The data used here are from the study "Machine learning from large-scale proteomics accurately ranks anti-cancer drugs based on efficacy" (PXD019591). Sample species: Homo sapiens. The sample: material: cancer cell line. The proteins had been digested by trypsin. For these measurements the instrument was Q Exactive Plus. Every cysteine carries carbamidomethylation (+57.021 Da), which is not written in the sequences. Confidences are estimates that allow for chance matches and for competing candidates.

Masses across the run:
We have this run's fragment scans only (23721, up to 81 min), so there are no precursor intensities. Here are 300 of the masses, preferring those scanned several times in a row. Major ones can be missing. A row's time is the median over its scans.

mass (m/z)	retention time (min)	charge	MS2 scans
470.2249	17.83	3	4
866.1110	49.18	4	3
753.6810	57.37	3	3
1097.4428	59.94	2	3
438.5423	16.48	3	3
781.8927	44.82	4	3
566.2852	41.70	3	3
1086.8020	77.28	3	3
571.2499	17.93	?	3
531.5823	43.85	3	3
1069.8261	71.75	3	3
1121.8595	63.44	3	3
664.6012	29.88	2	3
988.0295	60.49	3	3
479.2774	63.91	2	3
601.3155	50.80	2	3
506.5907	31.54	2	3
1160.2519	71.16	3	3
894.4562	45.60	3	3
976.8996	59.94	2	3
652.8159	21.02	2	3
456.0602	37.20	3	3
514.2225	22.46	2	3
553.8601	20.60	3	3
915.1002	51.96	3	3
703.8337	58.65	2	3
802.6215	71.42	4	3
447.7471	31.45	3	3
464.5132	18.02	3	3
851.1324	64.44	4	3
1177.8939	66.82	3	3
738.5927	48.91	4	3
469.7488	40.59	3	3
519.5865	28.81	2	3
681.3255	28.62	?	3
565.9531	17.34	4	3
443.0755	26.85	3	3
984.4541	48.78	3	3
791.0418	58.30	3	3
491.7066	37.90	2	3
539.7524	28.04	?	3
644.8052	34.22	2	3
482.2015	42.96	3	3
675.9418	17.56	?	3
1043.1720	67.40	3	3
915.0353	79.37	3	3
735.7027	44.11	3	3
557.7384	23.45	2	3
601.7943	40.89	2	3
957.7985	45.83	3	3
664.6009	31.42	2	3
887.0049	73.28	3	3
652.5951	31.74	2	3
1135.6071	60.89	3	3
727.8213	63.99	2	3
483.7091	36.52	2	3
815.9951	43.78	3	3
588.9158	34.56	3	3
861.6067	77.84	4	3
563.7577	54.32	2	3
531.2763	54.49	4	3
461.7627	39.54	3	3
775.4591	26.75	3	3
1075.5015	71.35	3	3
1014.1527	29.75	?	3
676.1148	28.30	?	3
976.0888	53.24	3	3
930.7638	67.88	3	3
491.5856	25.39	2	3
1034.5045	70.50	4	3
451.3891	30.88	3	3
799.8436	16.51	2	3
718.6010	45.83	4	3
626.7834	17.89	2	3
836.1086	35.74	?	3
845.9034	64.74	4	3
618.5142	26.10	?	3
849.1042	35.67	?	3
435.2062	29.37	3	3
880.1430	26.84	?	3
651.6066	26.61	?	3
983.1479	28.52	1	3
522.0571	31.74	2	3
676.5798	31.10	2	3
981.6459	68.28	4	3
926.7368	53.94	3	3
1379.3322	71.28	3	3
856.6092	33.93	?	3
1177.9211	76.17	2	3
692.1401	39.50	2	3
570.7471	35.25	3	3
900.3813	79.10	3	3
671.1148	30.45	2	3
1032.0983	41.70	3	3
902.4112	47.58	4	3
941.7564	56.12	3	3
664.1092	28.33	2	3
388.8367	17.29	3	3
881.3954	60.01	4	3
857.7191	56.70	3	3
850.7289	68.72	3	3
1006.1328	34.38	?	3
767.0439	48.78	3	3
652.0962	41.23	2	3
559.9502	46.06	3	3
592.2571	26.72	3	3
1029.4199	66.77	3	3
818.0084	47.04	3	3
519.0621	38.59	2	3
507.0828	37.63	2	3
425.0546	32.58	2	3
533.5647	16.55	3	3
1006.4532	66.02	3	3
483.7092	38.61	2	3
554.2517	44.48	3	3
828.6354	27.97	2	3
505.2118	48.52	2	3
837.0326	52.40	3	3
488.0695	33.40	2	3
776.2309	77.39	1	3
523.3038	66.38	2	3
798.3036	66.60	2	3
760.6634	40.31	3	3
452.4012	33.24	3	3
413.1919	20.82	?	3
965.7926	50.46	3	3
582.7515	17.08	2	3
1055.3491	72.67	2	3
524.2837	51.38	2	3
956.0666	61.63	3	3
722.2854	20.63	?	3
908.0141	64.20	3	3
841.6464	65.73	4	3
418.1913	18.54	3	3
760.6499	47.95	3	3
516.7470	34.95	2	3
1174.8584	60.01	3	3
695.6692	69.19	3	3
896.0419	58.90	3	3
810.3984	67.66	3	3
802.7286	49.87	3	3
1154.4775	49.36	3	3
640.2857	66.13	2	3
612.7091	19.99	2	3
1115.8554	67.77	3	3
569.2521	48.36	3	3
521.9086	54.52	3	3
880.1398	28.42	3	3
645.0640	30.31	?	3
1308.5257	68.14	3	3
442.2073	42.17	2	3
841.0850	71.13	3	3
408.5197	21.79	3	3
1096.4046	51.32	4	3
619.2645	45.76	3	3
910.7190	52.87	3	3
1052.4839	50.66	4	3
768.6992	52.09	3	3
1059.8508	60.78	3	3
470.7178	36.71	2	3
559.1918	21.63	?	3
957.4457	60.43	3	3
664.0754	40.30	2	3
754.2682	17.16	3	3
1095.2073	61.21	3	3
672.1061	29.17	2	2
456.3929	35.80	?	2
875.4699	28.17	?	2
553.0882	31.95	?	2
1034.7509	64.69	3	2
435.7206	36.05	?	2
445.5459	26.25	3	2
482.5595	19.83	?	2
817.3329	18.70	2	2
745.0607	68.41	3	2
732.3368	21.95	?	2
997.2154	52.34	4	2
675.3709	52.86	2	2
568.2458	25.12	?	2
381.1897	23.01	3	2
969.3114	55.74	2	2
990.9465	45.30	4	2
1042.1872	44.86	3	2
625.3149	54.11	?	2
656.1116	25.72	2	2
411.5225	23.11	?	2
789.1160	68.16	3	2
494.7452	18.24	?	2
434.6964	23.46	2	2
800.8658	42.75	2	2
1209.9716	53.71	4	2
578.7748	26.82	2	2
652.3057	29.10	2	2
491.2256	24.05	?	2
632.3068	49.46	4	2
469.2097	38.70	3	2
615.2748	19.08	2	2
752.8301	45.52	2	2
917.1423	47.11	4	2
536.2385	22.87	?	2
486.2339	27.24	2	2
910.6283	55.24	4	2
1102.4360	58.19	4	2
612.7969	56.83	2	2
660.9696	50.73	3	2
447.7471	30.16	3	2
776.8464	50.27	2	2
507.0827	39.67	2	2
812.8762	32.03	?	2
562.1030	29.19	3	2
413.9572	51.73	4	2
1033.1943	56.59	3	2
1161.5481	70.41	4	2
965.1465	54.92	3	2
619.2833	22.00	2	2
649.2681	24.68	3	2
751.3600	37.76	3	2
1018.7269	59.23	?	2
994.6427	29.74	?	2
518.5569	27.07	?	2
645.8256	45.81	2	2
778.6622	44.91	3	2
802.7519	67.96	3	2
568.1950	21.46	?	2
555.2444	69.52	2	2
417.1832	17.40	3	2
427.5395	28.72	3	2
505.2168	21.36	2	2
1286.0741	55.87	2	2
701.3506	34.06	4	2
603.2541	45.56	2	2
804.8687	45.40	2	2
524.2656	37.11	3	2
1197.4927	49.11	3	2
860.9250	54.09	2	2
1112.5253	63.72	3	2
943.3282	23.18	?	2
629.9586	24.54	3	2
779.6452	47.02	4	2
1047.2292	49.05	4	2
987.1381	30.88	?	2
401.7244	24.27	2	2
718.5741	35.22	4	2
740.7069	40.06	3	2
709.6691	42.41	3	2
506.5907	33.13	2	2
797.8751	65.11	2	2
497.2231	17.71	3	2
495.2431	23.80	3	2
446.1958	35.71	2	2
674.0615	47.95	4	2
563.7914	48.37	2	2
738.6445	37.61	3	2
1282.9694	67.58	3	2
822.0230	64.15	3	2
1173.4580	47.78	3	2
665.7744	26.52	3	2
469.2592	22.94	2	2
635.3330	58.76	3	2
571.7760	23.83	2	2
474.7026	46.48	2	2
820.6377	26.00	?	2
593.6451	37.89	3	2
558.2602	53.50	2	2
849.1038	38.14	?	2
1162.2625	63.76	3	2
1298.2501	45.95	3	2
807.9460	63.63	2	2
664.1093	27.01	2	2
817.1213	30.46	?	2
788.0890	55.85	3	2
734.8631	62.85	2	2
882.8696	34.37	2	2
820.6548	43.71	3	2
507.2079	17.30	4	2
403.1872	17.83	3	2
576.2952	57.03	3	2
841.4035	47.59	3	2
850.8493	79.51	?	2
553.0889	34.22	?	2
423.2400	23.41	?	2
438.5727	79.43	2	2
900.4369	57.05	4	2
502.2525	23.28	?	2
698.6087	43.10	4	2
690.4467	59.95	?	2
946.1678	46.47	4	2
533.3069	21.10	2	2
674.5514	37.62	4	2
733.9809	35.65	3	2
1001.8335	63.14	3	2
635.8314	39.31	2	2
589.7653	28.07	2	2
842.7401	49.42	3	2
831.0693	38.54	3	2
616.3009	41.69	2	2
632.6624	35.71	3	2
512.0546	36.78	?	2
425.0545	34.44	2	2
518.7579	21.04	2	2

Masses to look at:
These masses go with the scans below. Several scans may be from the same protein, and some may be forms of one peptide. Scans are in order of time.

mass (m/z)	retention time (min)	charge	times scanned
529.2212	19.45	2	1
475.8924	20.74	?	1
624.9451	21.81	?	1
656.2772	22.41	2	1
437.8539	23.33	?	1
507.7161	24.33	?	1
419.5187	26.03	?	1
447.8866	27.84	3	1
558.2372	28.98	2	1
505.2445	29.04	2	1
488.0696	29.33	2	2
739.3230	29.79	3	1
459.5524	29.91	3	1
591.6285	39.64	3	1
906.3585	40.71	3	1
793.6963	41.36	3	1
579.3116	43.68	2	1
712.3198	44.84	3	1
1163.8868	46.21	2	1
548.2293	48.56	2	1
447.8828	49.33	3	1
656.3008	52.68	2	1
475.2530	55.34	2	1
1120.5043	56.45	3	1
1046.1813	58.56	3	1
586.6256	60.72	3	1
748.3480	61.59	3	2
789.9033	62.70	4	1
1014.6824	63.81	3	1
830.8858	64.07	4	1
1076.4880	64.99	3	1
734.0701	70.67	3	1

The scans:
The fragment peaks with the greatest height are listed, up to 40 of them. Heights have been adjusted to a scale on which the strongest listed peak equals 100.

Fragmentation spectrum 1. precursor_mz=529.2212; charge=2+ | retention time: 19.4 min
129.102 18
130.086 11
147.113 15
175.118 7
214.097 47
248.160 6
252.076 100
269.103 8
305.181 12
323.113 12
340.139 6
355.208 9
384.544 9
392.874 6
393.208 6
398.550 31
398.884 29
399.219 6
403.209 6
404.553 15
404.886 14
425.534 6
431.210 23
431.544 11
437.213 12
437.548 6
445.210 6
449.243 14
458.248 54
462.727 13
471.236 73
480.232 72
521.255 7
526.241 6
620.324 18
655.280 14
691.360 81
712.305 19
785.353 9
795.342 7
ID: no reliable match

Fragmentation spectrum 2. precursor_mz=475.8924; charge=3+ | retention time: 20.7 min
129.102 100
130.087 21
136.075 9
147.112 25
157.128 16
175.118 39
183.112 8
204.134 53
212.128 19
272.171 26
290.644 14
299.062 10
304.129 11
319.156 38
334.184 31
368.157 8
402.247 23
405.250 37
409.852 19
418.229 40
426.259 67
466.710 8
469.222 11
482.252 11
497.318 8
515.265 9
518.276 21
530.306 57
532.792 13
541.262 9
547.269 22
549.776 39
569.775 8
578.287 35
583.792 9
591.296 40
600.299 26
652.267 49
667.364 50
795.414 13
ID: KTS(ph)YAQHQQVR - 0.95; or KT(ph)SYAQHQQVR - 0.05
Fragment ions (top candidate):
* 530.306 = y(4)+
* 667.364 = y(5)+
* 175.118 = y(1)+
* 549.776 = y(9)-H3PO4++
* 334.184 = y(5)++
* 600.299 = y(10)-H3PO4++
* 402.247 = y(3)+
* 795.414 = y(6)+
* 515.265 = y(8)++
* 136.075 = immonium Y

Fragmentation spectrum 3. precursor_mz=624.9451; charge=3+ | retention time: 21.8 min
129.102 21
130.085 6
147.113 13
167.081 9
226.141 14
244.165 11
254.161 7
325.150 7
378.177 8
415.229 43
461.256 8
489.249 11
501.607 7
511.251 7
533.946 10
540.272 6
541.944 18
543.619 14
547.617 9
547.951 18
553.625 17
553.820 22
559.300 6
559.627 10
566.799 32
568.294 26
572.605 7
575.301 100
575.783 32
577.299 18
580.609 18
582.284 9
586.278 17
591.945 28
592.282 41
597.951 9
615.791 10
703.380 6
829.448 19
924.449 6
ID: SS(ph)PAAKPGST(ph)PSRPSSAK - 0.25; or SS(ph)PAAKPGS(ph)TPSRPSSAK - 0.15; or S(ph)SPAAKPGST(ph)PSRPSSAK - 0.10; or S(ph)SPAAKPGS(ph)TPSRPSSAK - 0.05; or something else - 0.45
Fragment ions (top candidate):
* 415.229 = y(8)++
* 592.282 = parent-H3PO4+++
* 129.102 = y(1)-H2O+
* 829.448 = y(8)+
* 577.299 = y(12)-H3PO4++
* 147.113 = y(1)+
* 325.150 = b(4)-H3PO4+
* 130.085 = y(1)-NH3+
* 540.272 = y(16)+++

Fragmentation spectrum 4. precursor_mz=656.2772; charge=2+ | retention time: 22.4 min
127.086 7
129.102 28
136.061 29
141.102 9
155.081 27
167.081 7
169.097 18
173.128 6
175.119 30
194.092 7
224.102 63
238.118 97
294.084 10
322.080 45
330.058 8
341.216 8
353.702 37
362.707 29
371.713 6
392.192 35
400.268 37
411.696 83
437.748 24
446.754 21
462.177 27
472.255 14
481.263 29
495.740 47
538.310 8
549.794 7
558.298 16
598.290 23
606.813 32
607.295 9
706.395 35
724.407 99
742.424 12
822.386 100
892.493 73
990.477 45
ID: GPS(ph)PAPASS(ph)PKR - 0.80; or GPS(ph)PAPAS(ph)SPKR - 0.10
Fragment ions (top candidate):
* 822.386 = y(7)+
* 724.407 = y(7)-H3PO4+
* 411.696 = y(7)++
* 892.493 = y(9)-H3PO4+
* 224.102 = b(3)-H3PO4+
* 495.740 = y(9)++
* 322.080 = b(3)+
* 990.477 = y(9)+
* 400.268 = y(3)+
* 392.192 = b(5)-H3PO4+
* 175.119 = y(1)+
* 362.707 = y(7)-H3PO4++
* 155.081 = b(2)+
* 446.754 = y(9)-H3PO4++
* 169.097 = int. PA
* 294.084 = a(3)+
* 141.102 = int. PA-CO
* 607.295 = parent-H3PO4++
* 127.086 = a(2)+

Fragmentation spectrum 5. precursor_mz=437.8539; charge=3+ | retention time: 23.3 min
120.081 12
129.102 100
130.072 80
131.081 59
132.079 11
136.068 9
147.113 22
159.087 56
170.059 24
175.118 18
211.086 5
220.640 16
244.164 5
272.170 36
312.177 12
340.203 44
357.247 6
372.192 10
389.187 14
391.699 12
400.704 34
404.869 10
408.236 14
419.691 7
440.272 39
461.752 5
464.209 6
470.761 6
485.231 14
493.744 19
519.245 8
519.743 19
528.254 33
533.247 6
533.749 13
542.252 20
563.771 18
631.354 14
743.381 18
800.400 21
ID: SAS(ph)WGSTDHRK - 0.98
Fragment ions:
* 129.102 = y(1)-H2O+
* 131.081 = a(2)+
* 440.272 = y(3)+
* 400.704 = y(7)++
* 528.254 = y(9)-H3PO4++
* 147.113 = y(1)+
* 800.400 = y(7)+
* 493.744 = y(8)++
* 563.771 = y(10)-H3PO4++
* 743.381 = y(6)+
* 220.640 = y(3)++
* 485.231 = y(8)-NH3++
* 391.699 = y(7)-H2O++
* 372.192 = y(6)++

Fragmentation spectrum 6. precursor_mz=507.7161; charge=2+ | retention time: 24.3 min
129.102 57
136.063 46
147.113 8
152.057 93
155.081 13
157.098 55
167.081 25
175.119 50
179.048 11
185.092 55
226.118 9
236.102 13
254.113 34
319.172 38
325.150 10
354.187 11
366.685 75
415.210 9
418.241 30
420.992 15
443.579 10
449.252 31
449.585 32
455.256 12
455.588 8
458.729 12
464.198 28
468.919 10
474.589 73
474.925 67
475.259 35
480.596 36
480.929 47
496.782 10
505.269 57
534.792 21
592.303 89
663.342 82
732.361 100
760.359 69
ID: SPS(ph)ASSVGSR - 0.99
Fragment ions:
* 732.361 = y(8)-H3PO4+
* 592.303 = y(6)+
* 663.342 = y(7)+
* 366.685 = y(8)-H3PO4++
* 505.269 = y(5)+
* 157.098 = a(2)+
* 185.092 = b(2)+
* 175.119 = y(1)+
* 319.172 = y(3)+
* 254.113 = b(3)-H3PO4+
* 418.241 = y(4)+
* 464.198 = y(9)++
* 167.081 = b(2)-H2O+
* 458.729 = parent-H3PO4++
* 325.150 = b(4)-H3PO4+
* 415.210 = y(9)-H3PO4++

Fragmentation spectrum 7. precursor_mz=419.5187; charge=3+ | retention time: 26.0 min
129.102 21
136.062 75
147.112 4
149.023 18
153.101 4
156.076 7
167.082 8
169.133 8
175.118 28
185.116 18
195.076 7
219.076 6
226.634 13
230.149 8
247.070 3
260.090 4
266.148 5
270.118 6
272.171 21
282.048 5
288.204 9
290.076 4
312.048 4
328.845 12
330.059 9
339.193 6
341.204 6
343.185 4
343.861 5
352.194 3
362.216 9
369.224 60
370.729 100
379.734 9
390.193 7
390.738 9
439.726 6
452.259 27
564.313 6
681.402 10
ID: NS(ph)PVTKT(ph)PPR - 0.95
Fragment ions:
* 369.224 = y(3)+
* 175.118 = y(1)+
* 452.259 = y(4)-H3PO4+
* 272.171 = y(2)+
* 185.116 = y(3)++
* 226.634 = y(4)-H3PO4++
* 681.402 = y(6)-H3PO4+
* 390.738 = y(7)-H3PO4++
* 390.193 = y(6)++
* 341.204 = y(6)-H3PO4++
* 439.726 = y(7)++
* 282.048 = b(2)+
* 352.194 = y(3)-NH3+

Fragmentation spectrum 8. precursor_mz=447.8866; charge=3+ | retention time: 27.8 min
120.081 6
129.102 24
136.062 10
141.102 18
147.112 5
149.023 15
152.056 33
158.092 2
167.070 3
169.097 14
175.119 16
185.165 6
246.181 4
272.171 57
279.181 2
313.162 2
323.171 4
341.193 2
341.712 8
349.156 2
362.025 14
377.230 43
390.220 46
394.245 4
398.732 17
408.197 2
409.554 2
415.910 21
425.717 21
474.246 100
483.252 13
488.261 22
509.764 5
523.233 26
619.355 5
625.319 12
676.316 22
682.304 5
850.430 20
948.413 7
ID: KPAPPQHFS(ph)PR - 0.99
Fragment ions:
* 474.246 = y(8)-H3PO4++
* 272.171 = y(2)+
* 523.233 = y(8)++
* 488.261 = y(4)-H3PO4+
* 425.717 = y(7)-H3PO4++
* 850.430 = y(7)-H3PO4+
* 141.102 = int. PA-CO
* 175.119 = y(1)+
* 169.097 = int. PA
* 625.319 = y(5)-H3PO4+
* 948.413 = y(7)+
* 120.081 = immonium F
* 619.355 = b(6)+
* 509.764 = y(9)-H3PO4++
* 323.171 = int. PPQ
* 394.245 = b(4)+
* 341.193 = y(3)-H3PO4+
* 313.162 = y(5)-H3PO4++
* 279.181 = b(3)-H2O+
* 158.092 = y(1)-NH3+
* 349.156 = y(8)+++

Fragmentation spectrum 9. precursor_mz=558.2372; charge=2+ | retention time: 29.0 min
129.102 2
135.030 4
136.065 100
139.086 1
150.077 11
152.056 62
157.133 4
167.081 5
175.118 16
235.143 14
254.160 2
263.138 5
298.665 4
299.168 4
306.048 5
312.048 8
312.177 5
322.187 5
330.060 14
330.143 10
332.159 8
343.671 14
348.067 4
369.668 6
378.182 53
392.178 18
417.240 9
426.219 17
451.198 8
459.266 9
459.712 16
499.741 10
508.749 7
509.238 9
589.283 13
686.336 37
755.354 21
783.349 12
ID: VYS(ph)PYNHR - 0.99
Fragment ions:
* 378.182 = y(6)-H3PO4++
* 686.336 = y(5)+
* 755.354 = y(6)-H3PO4+
* 426.219 = y(3)+
* 175.118 = y(1)+
* 459.712 = y(7)-H3PO4++
* 343.671 = y(5)++
* 235.143 = a(2)+
* 589.283 = y(4)+
* 332.159 = b(3)-H3PO4+
* 312.177 = y(2)+
* 263.138 = b(2)+

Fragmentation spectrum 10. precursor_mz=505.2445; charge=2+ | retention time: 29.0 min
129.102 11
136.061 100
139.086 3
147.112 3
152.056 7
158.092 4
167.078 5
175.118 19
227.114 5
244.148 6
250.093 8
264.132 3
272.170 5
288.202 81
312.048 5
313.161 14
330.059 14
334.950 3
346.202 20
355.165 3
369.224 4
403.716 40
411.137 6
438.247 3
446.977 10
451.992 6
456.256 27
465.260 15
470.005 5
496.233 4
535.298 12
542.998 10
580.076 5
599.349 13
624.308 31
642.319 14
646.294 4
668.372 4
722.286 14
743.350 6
ID: SRS(ph)PVDLR - 0.95
Fragment ions:
* 288.202 = y(2)+
* 624.308 = b(6)-H3PO4+
* 456.256 = parent-H3PO4++
* 175.118 = y(1)+
* 722.286 = b(6)+
* 313.161 = b(3)-H3PO4+
* 599.349 = y(5)+
* 411.137 = b(3)+
* 227.114 = b(2)-NH3+
* 668.372 = y(6)-H3PO4+
* 496.233 = parent-H2O++
* 158.092 = y(1)-NH3+

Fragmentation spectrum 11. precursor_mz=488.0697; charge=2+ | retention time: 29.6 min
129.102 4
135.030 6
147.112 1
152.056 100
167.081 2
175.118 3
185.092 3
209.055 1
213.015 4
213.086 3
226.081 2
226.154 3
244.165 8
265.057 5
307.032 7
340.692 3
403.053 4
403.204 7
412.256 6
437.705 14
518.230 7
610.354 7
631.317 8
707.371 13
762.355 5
ID: no reliable match

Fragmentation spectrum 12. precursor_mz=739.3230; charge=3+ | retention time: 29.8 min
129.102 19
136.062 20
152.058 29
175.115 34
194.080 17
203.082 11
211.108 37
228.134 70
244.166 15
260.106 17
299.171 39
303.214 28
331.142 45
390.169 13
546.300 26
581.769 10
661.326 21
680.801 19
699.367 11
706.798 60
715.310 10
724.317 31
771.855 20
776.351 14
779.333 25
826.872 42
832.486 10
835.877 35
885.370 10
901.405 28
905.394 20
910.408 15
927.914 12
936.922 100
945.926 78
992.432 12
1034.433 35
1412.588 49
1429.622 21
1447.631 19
ID: VQAMQISS(ph)EKEEDDNEKR - 0.95
Fragment ions:
* 945.926 = y(16)-H3PO4++
* 228.134 = b(2)+
* 331.142 = int. QAM
* 299.171 = b(3)+
* 211.108 = b(2)-NH3+
* 1034.433 = y(8)+
* 724.317 = y(12)-H3PO4++
* 303.214 = y(2)+
* 546.300 = y(4)+
* 661.326 = y(5)+
* 905.394 = y(7)+
* 1447.631 = y(12)-H3PO4+
* 680.801 = y(11)-H3PO4++
* 260.106 = int. MQ
* 910.408 = y(15)-H3PO4++
* 776.351 = y(6)+
* 885.370 = y(14)-NH3++
* 581.769 = y(9)++

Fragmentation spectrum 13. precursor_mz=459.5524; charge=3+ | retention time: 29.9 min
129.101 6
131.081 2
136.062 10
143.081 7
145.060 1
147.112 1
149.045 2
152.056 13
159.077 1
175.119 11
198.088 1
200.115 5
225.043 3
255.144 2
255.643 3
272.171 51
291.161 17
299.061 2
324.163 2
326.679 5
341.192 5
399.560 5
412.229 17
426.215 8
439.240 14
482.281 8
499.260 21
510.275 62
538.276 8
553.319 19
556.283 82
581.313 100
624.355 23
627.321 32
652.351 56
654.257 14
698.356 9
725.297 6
ID: APGARGAATAMDCK - 0.30; or something else - 0.70
Fragment ions:
* 581.313 = b(7)+
* 510.275 = b(6)+
* 652.351 = b(8)+
* 624.355 = a(8)+
* 553.319 = a(7)+
* 291.161 = b(7)++
* 439.240 = int. PGARG
* 482.281 = a(6)+
* 725.297 = y(6)+
* 129.101 = y(1)-H2O+
* 326.679 = b(8)++
* 255.643 = b(6)++
* 147.112 = y(1)+

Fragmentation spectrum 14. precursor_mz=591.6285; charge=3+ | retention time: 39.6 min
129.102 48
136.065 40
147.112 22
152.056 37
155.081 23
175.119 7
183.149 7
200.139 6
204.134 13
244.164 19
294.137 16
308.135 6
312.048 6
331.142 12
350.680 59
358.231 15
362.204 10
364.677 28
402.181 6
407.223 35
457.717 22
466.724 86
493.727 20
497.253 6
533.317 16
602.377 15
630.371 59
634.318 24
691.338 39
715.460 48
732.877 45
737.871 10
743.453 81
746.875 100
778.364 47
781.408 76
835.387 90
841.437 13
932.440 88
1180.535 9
ID: LPS(ph)RPPLPGSGGSQSGAK - 0.99
Fragment ions:
* 835.387 = y(10)+
* 932.440 = y(11)+
* 466.724 = y(11)++
* 743.453 = b(7)-H3PO4+
* 781.408 = y(17)-H3PO4++
* 630.371 = b(6)-H3PO4+
* 129.102 = y(1)-H2O+
* 778.364 = y(9)+
* 732.877 = y(16)-H3PO4++
* 691.338 = y(8)+
* 364.677 = b(6)++
* 634.318 = y(7)+
* 155.081 = int. PG
* 457.717 = y(11)-H2O++
* 147.112 = y(1)+
* 533.317 = b(5)-H3PO4+
* 841.437 = b(7)+
* 362.204 = y(4)+
* 183.149 = a(2)+
* 200.139 = y(2)-H2O+

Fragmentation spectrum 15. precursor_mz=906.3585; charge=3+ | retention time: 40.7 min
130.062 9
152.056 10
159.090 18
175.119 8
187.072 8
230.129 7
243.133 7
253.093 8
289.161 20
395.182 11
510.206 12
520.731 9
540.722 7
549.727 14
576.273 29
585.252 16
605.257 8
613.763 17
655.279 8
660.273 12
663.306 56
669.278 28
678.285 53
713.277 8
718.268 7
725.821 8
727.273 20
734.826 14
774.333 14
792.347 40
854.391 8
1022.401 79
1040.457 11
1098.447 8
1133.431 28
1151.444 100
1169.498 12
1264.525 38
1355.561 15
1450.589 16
ID: WAHDKFS(ph)GEEGEIEDDESGTENR - 0.99
Fragment ions:
* 1151.444 = y(10)+
* 1022.401 = y(9)+
* 663.306 = y(6)+
* 678.285 = b(12)-H3PO4++
* 792.347 = y(7)+
* 1264.525 = y(11)+
* 576.273 = y(5)+
* 1133.431 = y(10)-H2O+
* 727.273 = b(12)++
* 289.161 = y(2)+
* 159.090 = immonium W
* 613.763 = b(11)-H3PO4++
* 585.252 = b(10)-H3PO4++
* 1450.589 = y(13)+
* 1355.561 = b(12)-H3PO4+
* 734.826 = b(13)-H3PO4++
* 774.333 = y(7)-H2O+
* 1169.498 = b(10)-H3PO4+
* 510.206 = b(4)+
* 395.182 = b(3)+
* 1040.457 = b(9)-H3PO4+
* 520.731 = b(9)-H3PO4++
* 253.093 = int. HD
* 187.072 = int. GE
* 854.391 = b(7)-H3PO4+
* 175.119 = y(1)+
* 230.129 = a(2)+
* 243.133 = int. EI
* 718.268 = b(12)-H2O++

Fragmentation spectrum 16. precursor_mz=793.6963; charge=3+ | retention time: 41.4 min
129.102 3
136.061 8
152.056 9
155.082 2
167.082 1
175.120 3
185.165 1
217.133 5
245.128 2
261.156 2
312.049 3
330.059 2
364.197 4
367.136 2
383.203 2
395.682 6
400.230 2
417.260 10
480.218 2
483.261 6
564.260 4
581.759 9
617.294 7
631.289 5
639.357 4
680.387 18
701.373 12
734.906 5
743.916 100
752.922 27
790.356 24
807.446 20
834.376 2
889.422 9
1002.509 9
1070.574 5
ID: NDHLTSTTSS(ph)PGVIVPESSENK - 0.55; or NDHLTSTTS(ph)SPGVIVPESSENK - 0.10; or NDHLTS(ph)TTSSPGVIVPESSENK - 0.10; or NDHLT(ph)STTSSPGVIVPESSENK - 0.05; or something else - 0.20
Fragment ions (top candidate):
* 790.356 = y(7)+
* 1002.509 = y(9)+
* 889.422 = y(8)+
* 395.682 = y(7)++
* 564.260 = y(5)+
* 129.102 = y(1)-H2O+
* 261.156 = y(2)+
* 480.218 = b(4)+
* 367.136 = b(3)+

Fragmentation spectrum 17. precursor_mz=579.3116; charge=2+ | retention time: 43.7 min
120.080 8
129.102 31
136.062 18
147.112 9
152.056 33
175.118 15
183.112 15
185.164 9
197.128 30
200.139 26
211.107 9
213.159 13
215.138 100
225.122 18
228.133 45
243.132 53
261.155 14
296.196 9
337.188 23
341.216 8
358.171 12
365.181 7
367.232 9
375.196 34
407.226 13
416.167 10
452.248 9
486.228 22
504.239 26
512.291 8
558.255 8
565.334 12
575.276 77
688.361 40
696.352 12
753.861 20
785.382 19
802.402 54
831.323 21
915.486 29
ID: ELLNLAENNK - 0.99
Fragment ions:
* 215.138 = a(2)+
* 575.276 = y(5)+
* 802.402 = y(7)+
* 243.132 = b(2)+
* 228.133 = int. LN
* 688.361 = y(6)+
* 375.196 = y(3)+
* 129.102 = y(1)-H2O+
* 915.486 = y(8)+
* 504.239 = y(4)+
* 200.139 = int. LN-CO
* 486.228 = y(4)-H2O+
* 785.382 = y(7)-NH3+
* 225.122 = b(2)-H2O+
* 261.155 = y(2)+
* 565.334 = b(5)-H2O+
* 358.171 = y(3)-NH3+
* 147.112 = y(1)+
* 452.248 = b(4)-H2O+
* 558.255 = y(5)-NH3+
* 341.216 = int. LLN

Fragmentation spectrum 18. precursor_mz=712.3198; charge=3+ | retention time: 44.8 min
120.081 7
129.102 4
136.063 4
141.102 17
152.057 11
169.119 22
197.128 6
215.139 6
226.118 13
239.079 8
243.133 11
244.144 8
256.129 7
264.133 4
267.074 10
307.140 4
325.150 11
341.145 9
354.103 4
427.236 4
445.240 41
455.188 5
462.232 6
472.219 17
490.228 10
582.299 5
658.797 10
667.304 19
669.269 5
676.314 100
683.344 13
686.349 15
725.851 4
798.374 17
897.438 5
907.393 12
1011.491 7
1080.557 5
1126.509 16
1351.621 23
ID: S(ph)VSSFPVPQDNVDTHPGSGK - 0.85; or SVS(ph)SFPVPQDNVDTHPGSGK - 0.10
Fragment ions (top candidate):
* 676.314 = y(13)++
* 445.240 = y(5)+
* 1351.621 = y(13)+
* 667.304 = y(13)-H2O++
* 798.374 = y(8)+
* 1126.509 = y(11)+
* 686.349 = b(7)-H3PO4+
* 683.344 = y(7)+
* 226.118 = int. PQ
* 490.228 = b(5)-H3PO4+
* 267.074 = b(2)+
* 341.145 = int. PQD
* 239.079 = a(2)+
* 1011.491 = y(10)+
* 256.129 = b(3)-H3PO4+
* 120.081 = immonium F
* 197.128 = int. PV
* 897.438 = y(9)+
* 582.299 = y(6)+
* 455.188 = int. PQDN
* 354.103 = b(3)+
* 129.102 = y(1)-H2O+
* 725.851 = y(14)++

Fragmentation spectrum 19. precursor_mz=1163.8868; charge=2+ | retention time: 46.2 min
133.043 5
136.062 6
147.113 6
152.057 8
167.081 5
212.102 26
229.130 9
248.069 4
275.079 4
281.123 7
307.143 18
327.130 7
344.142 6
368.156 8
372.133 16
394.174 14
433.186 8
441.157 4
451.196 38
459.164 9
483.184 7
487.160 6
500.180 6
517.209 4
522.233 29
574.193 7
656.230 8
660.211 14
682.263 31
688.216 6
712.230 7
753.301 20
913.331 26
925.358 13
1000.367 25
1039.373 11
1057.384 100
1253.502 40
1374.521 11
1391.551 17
ID: (ac)-MDPNCSCS(ph)PVGSCACAGSCK - 0.80; or (ac)-MDPNCS(ph)CSPVGSCACAGSCK - 0.20
Fragment ions (top candidate):
* 1057.384 = y(10)+
* 1253.502 = y(12)+
* 451.196 = y(4)+
* 682.263 = y(6)+
* 522.233 = y(5)+
* 212.102 = int. PN
* 913.331 = y(8)+
* 1000.367 = y(9)+
* 753.301 = y(7)+
* 307.143 = y(2)+
* 372.133 = int. PNC
* 660.211 = b(5)+
* 394.174 = y(3)+
* 1039.373 = y(10)-H2O+
* 459.164 = int. PNCS
* 433.186 = y(4)-H2O+
* 327.130 = int. DPN
* 487.160 = int. DPNC
* 500.180 = b(4)+
* 147.113 = y(1)+
* 133.043 = immonium C(cam)
* 275.079 = int. NC
* 248.069 = int. CS

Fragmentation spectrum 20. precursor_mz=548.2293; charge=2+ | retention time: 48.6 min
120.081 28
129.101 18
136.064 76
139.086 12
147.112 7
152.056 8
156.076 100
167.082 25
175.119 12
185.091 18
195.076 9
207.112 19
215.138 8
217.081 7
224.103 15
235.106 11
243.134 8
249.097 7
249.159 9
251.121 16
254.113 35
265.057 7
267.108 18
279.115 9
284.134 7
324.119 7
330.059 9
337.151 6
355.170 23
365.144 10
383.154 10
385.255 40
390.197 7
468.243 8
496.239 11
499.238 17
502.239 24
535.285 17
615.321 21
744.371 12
ID: S(ph)PSELFAQH - 0.90; or SPS(ph)ELFAQH - 0.10
Fragment ions (top candidate):
* 156.076 = y(1)+
* 254.113 = b(3)-H3PO4+
* 120.081 = immonium F
* 167.082 = b(2)-H3PO4+
* 502.239 = y(4)+
* 355.170 = y(3)+
* 615.321 = y(5)+
* 267.108 = y(2)-NH3+
* 185.091 = int. PS
* 499.238 = parent-H3PO4++
* 744.371 = y(6)+
* 496.239 = b(5)-H3PO4+
* 383.154 = b(4)-H3PO4+
* 215.138 = int. EL-CO
* 243.134 = int. EL
* 265.057 = b(2)+
* 217.081 = int. SE
* 390.197 = int. ELF
* 284.134 = y(2)+

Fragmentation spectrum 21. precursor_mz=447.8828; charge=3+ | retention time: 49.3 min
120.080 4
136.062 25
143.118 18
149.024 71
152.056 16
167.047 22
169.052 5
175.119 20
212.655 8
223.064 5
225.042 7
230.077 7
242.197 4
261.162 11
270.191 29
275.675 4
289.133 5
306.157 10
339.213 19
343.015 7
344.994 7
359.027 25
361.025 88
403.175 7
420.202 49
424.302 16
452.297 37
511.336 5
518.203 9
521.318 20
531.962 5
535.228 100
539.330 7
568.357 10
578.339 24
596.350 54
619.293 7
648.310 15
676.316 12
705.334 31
ID: RIS(ph)LSGLDNMR - 0.99
Fragment ions:
* 535.228 = y(4)+
* 596.350 = b(6)-H3PO4+
* 420.202 = y(3)+
* 452.297 = b(4)-H3PO4+
* 705.334 = y(6)+
* 270.191 = b(2)+
* 175.119 = y(1)+
* 339.213 = b(3)-H3PO4+
* 648.310 = y(5)+
* 676.316 = b(6)-H2O+
* 306.157 = y(2)+
* 518.203 = y(4)-NH3+
* 619.293 = b(5)-H2O+
* 539.330 = b(5)-H3PO4+
* 230.077 = int. DN
* 403.175 = y(3)-NH3+
* 289.133 = y(2)-NH3+
* 242.197 = a(2)+

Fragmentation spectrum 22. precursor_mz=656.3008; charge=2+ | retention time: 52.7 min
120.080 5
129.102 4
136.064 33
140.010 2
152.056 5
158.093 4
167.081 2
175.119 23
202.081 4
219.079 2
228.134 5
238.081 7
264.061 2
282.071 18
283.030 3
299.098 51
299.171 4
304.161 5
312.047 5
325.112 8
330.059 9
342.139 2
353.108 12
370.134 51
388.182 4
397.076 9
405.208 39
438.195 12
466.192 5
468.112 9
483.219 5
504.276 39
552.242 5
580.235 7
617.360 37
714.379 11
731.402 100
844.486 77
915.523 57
ID: S(ph)DNALNLVTER - 0.99
Fragment ions:
* 731.402 = y(6)+
* 844.486 = y(7)+
* 915.523 = y(8)+
* 299.098 = b(3)-H3PO4+
* 370.134 = b(4)-H3PO4+
* 405.208 = y(3)+
* 504.276 = y(4)+
* 617.360 = y(5)+
* 175.119 = y(1)+
* 714.379 = y(6)-NH3+
* 468.112 = b(4)+
* 397.076 = b(3)+
* 483.219 = b(5)-H3PO4+
* 304.161 = y(2)+
* 228.134 = int. LN
* 158.093 = y(1)-NH3+
* 299.171 = int. NAL
* 388.182 = y(3)-NH3+
* 283.030 = b(2)+
* 140.010 = a(1)+

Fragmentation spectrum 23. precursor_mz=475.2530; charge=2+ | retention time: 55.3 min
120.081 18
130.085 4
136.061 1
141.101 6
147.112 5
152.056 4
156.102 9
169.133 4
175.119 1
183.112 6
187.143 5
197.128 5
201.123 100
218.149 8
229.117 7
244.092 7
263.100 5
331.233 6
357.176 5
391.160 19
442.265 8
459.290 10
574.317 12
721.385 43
ID: DIFDQLAK - 0.99
Fragment ions:
* 201.123 = a(2)+
* 721.385 = y(6)+
* 391.160 = int. FDQ
* 120.081 = immonium F
* 574.317 = y(5)+
* 459.290 = y(4)+
* 442.265 = y(4)-NH3+
* 218.149 = y(2)+
* 229.117 = b(2)+
* 244.092 = int. DQ
* 331.233 = y(3)+
* 263.100 = int. FD
* 147.112 = y(1)+
* 357.176 = int. DQL
* 130.085 = y(1)-NH3+

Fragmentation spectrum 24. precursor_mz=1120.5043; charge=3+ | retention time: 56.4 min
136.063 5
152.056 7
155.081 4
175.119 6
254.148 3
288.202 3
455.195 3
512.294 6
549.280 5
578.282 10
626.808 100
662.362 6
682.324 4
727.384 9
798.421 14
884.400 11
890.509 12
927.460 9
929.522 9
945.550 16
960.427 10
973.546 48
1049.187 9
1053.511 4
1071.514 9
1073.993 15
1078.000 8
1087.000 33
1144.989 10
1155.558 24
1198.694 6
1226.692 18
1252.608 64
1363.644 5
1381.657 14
ID: T(ph)PPRDLPTIPGVTS(ph)PSSDEPPMEASQSHLR - 0.80; or T(ph)PPRDLPTIPGVT(ph)SPSSDEPPMEASQSHLR - 0.05; or something else - 0.15
Fragment ions (top candidate):
* 626.808 = y(11)++
* 1252.608 = y(11)+
* 973.546 = b(9)-H3PO4+
* 1155.558 = y(10)+
* 1226.692 = b(12)-H3PO4+
* 798.421 = y(7)+
* 1381.657 = y(12)+
* 884.400 = y(16)++
* 578.282 = y(10)++
* 1144.989 = y(21)++
* 727.384 = y(6)+
* 927.460 = y(8)+
* 1071.514 = b(9)+
* 512.294 = y(4)+
* 175.119 = y(1)+
* 662.362 = b(6)-H3PO4+
* 549.280 = b(5)-H3PO4+
* 1363.644 = y(12)-H2O+
* 682.324 = y(12)-H2O++
* 1053.511 = b(9)-H2O+
* 155.081 = int. PG
* 254.148 = int. PGV
* 288.202 = y(2)+
* 455.195 = int. EPPM

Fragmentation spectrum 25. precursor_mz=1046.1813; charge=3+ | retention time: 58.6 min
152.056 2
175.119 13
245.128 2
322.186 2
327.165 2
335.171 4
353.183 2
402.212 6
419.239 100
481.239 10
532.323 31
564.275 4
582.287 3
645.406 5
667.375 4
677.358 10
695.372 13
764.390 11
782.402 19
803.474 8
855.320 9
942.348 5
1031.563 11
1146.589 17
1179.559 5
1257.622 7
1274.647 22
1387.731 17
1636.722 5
ID: PGPTQTLSPNGENNNDIIQDNNGTIIPFR - 0.99
Fragment ions:
* 419.239 = y(3)+
* 532.323 = y(4)+
* 1274.647 = y(11)+
* 782.402 = b(8)+
* 1387.731 = y(12)+
* 1146.589 = y(10)+
* 695.372 = b(7)+
* 175.119 = y(1)+
* 764.390 = b(8)-H2O+
* 1031.563 = y(9)+
* 677.358 = b(7)-H2O+
* 481.239 = b(5)+
* 803.474 = y(7)+
* 1257.622 = y(11)-NH3+
* 402.212 = y(3)-NH3+
* 645.406 = y(5)+
* 1636.722 = b(16)+
* 1179.559 = b(12)+
* 335.171 = b(4)-H2O+
* 667.375 = a(7)+
* 564.275 = b(6)-H2O+
* 582.287 = b(6)+
* 353.183 = b(4)+
* 327.165 = int. PTQ
* 322.186 = y(2)+
* 245.128 = int. PF

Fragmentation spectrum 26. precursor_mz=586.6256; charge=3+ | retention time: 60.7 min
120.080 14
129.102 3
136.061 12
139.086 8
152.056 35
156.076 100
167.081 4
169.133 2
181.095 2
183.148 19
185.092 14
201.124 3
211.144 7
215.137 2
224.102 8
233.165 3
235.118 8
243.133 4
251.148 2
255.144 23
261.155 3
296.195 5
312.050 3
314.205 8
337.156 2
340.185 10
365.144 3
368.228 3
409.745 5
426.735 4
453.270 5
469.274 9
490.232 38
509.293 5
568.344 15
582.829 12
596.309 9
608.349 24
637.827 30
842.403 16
ID: S(ph)PSELFAQHIVTIVH - 0.70; or SPS(ph)ELFAQHIVTIVH - 0.25
Fragment ions (top candidate):
* 156.076 = y(1)+
* 490.232 = b(9)-H3PO4++
* 255.144 = y(2)+
* 842.403 = b(8)-H3PO4+
* 568.344 = y(5)+
* 185.092 = int. PS
* 120.080 = immonium F
* 582.829 = y(10)++
* 469.274 = y(4)+
* 596.309 = b(11)-H3PO4++
* 314.205 = int. IVT
* 509.293 = y(9)++
* 296.195 = int. IVT-H2O
* 409.745 = y(7)++
* 243.133 = int. EL
* 167.081 = b(2)-H3PO4+
* 201.124 = int. VT
* 368.228 = y(3)+
* 215.137 = int. TI
* 251.148 = int. HI

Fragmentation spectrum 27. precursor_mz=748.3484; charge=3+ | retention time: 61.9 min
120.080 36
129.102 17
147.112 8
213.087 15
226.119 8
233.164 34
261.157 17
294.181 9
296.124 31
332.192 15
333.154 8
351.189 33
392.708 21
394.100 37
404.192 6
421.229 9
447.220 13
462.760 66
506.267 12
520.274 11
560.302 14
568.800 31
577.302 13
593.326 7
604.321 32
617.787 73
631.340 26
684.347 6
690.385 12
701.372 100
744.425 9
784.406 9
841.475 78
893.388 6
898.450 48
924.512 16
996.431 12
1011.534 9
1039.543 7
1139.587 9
ID: FGQAATMEGIGAIGGT(ph)PPAFNR - 0.90
Fragment ions:
* 701.372 = y(6)+
* 898.450 = y(9)-H3PO4+
* 120.080 = immonium F
* 351.189 = y(6)++
* 604.321 = y(5)+
* 392.708 = y(7)-H3PO4++
* 996.431 = y(9)+
* 506.267 = y(10)-H3PO4++
* 1139.587 = y(12)-H3PO4+
* 1011.534 = y(10)-H3PO4+
* 784.406 = y(7)-H3PO4+
* 333.154 = b(3)+
* 893.388 = b(9)+
* 684.347 = y(6)-NH3+
* 404.192 = b(4)+

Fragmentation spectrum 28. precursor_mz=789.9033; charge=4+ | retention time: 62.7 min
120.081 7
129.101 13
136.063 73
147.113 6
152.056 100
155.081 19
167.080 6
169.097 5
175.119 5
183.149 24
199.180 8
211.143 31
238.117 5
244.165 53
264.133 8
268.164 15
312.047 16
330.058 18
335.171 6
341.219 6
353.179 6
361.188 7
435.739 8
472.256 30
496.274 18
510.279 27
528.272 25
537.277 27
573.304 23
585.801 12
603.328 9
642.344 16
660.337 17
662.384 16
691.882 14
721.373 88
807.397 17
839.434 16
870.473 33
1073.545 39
ID: RPQQPNPPSAPLVPGLLDQS(ph)NPLSTPMPK - 0.90
Fragment ions:
* 721.373 = b(6)+
* 244.165 = y(2)+
* 1073.545 = b(10)+
* 870.473 = y(8)+
* 211.143 = int. PL
* 472.256 = y(4)+
* 537.277 = b(10)++
* 510.279 = b(4)+
* 528.272 = b(10)-H2O++
* 183.149 = int. PL-CO
* 573.304 = y(5)+
* 155.081 = int. PG
* 496.274 = int. PGLLD
* 660.337 = y(6)+
* 642.344 = b(12)++
* 268.164 = int. PGL
* 691.882 = b(13)++
* 129.101 = y(1)-H2O+
* 585.801 = b(11)++
* 435.739 = y(8)++
* 361.188 = b(6)++
* 147.113 = y(1)+
* 353.179 = int. PPSA
* 169.097 = int. AP

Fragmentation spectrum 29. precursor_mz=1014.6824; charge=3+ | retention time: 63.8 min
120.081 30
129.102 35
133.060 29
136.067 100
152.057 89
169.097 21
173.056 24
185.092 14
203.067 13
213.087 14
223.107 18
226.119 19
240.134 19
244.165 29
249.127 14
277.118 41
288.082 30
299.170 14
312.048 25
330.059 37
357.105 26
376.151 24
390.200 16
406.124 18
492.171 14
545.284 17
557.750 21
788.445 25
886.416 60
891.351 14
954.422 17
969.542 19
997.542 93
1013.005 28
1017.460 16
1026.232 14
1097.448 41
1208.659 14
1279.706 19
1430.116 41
ID: DGDSYDPYDFS(ph)DT(ph)EEEMPQVHT(ph)PK - 0.10; or DGDSYDPY(ph)DFS(ph)DTEEEMPQVHT(ph)PK - 0.10; or DGDS(ph)YDPYDFS(ph)DTEEEMPQVHT(ph)PK - 0.10; or DGDSY(ph)DPYDFS(ph)DTEEEMPQVHT(ph)PK - 0.05; or something else - 0.65
Fragment ions (top candidate):
* 886.416 = y(7)+
* 129.102 = y(1)-H2O+
* 120.081 = immonium F
* 288.082 = b(3)+
* 244.165 = y(2)+
* 357.105 = b(4)-H2O+
* 788.445 = y(7)-H3PO4+
* 173.056 = b(2)+
* 376.151 = int. YDP
* 1017.460 = y(8)+

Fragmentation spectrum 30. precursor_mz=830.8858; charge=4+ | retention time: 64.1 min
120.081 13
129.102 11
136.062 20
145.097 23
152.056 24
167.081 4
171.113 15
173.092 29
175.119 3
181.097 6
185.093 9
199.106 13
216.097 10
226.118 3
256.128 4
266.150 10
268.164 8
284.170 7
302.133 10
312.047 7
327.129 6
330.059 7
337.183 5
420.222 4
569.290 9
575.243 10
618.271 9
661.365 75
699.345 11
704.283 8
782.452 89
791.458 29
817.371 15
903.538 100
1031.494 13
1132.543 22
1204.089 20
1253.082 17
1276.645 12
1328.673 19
ID: TAESQTPTPSATSFFSGKS(ph)PVTTLLECMHK - 0.85; or something else - 0.15
Fragment ions:
* 173.092 = b(2)+
* 145.097 = a(2)+
* 1132.543 = y(9)+
* 1204.089 = y(22)-H3PO4++
* 1328.673 = y(11)+
* 1253.082 = y(22)++
* 817.371 = y(6)+
* 120.081 = immonium F
* 1031.494 = y(8)+
* 129.102 = y(1)-H2O+
* 699.345 = y(12)-H3PO4++
* 302.133 = b(3)+
* 575.243 = y(4)+
* 618.271 = b(6)+
* 704.283 = y(5)+
* 284.170 = y(2)+
* 420.222 = int. FSGK
* 256.128 = int. PSA

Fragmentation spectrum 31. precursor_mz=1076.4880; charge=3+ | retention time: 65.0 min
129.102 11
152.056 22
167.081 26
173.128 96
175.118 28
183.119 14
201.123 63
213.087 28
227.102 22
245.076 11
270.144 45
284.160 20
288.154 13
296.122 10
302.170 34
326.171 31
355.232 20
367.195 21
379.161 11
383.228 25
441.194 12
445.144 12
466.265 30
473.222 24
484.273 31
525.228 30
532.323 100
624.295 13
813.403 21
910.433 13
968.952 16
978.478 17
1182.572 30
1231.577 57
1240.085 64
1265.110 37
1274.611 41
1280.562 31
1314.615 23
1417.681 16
ID: TVSLT(ph)PSPTTQVET(ph)PDLVDHDNTSPLFR - 0.35; or TVSLT(ph)PSPTTQVETPDLVDHDNTS(ph)PLFR - 0.25; or TVSLTPS(ph)PTTQVET(ph)PDLVDHDNTSPLFR - 0.10; or TVSLTPS(ph)PTTQVETPDLVDHDNTS(ph)PLFR - 0.05; or something else - 0.25
Fragment ions (top candidate):
* 532.323 = y(4)+
* 173.128 = a(2)+
* 201.123 = b(2)+
* 1231.577 = y(21)++
* 270.144 = b(3)-H2O+
* 1274.611 = b(12)-H2O+
* 326.171 = int. PDL
* 484.273 = b(5)-H3PO4+
* 1182.572 = y(21)-H3PO4++
* 175.118 = y(1)+
* 213.087 = int. PD
* 383.228 = b(4)-H2O+
* 813.403 = y(14)++
* 288.154 = b(3)+

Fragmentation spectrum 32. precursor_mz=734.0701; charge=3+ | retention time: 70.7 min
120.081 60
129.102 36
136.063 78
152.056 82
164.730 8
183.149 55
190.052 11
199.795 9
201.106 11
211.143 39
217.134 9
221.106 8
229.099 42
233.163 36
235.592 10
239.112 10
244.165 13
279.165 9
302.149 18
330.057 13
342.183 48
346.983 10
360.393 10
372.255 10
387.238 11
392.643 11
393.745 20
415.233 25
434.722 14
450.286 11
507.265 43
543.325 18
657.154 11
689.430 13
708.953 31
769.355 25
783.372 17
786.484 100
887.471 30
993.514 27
ID: FLGGQNS(ph)PPLPILPFGLKPK - 0.90
Fragment ions:
* 786.484 = y(7)+
* 120.081 = immonium F
* 233.163 = a(2)+
* 129.102 = y(1)-H2O+
* 708.953 = y(13)++
* 993.514 = b(10)-H3PO4+
* 415.233 = int. LPFG
* 393.745 = y(7)++
* 543.325 = int. PFGLK
* 302.149 = int. PFG
* 783.372 = b(8)-H3PO4+
* 689.430 = y(6)+
* 244.165 = y(2)+
* 450.286 = y(8)++
* 372.255 = y(3)+

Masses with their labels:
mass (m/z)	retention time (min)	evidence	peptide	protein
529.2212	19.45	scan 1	unassigned	-
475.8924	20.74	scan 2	KTS(ph)YAQHQQVR (site uncertain)	RPS3A
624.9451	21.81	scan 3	SS(ph)PAAKPGST(ph)PSRPSSAK (only a guess)	MAPRE2, if the peptide is right
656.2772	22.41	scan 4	GPS(ph)PAPASS(ph)PKR (site uncertain)	SCAF1
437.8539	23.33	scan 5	SAS(ph)WGSTDHRK	FAM117A
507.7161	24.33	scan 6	SPS(ph)ASSVGSR	TRIM24
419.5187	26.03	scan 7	NS(ph)PVTKT(ph)PPR	EIF4EBP1
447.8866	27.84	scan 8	KPAPPQHFS(ph)PR	USP36
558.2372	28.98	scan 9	VYS(ph)PYNHR	TOPORS
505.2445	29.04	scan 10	SRS(ph)PVDLR	PRP4K
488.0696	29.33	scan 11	unassigned	-
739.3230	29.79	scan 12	VQAMQISS(ph)EKEEDDNEKR	CDV3
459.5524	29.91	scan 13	APGARGAATAMDCK (only a guess)	CHAF1A, if the peptide is right
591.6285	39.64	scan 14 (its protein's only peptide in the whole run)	LPS(ph)RPPLPGSGGSQSGAK	PPME1 (rests on one peptide)
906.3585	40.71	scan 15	WAHDKFS(ph)GEEGEIEDDESGTENR	THRAP3
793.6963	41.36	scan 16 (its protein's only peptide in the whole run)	NDHLTSTTSS(ph)PGVIVPESSENK (uncertain)	GMNN, if the peptide is right (rests on one peptide)
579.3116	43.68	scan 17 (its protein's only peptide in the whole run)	ELLNLAENNK	TATDN1 (rests on one peptide)
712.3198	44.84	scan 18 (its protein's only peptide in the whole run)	S(ph)VSSFPVPQDNVDTHPGSGK (site uncertain)	ATG16L1 (rests on one peptide)
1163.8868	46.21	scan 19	(ac)-MDPNCSCS(ph)PVGSCACAGSCK (site uncertain)	MT1X
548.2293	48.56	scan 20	S(ph)PSELFAQH (site uncertain)	THRAP3
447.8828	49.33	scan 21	RIS(ph)LSGLDNMR	GAB3
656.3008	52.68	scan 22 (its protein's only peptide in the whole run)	S(ph)DNALNLVTER	PRICKLE1 (rests on one peptide)
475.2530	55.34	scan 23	DIFDQLAK	MCM3
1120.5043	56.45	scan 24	T(ph)PPRDLPTIPGVTS(ph)PSSDEPPMEASQSHLR (site uncertain)	EIF4EBP1
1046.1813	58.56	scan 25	PGPTQTLSPNGENNNDIIQDNNGTIIPFR	MAPRE2
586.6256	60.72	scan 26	S(ph)PSELFAQHIVTIVH (site uncertain)	THRAP3
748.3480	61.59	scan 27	FGQAATMEGIGAIGGT(ph)PPAFNR	NONO
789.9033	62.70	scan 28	RPQQPNPPSAPLVPGLLDQS(ph)NPLSTPMPK	GTF3C2
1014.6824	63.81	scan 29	DGDSYDPYDFS(ph)DT(ph)EEEMPQVHT(ph)PK (only a guess)	MCM3, if the peptide is right
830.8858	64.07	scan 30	TAESQTPTPSATSFFSGKS(ph)PVTTLLECMHK	ADAR
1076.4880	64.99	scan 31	TVSLT(ph)PSPTTQVET(ph)PDLVDHDNTSPLFR (only a guess)	PTPN12, if the peptide is right
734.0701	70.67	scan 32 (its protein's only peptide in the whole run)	FLGGQNS(ph)PPLPILPFGLKPK	DIAPH3 (rests on one peptide)

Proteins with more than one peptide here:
- Scans 7 and 24: 2 peptides of Eukaryotic translation initiation factor 4E-binding protein 1 (EIF4EBP1, Q13541). These scans cover residues 64-99 of its 118 residues.
- Scans 15, 20 and 26: 3 peptides of Thyroid hormone receptor-associated protein 3 (THRAP3, Q9Y2W1). These scans cover residues 622-636 and 922-944 of its 955 residues.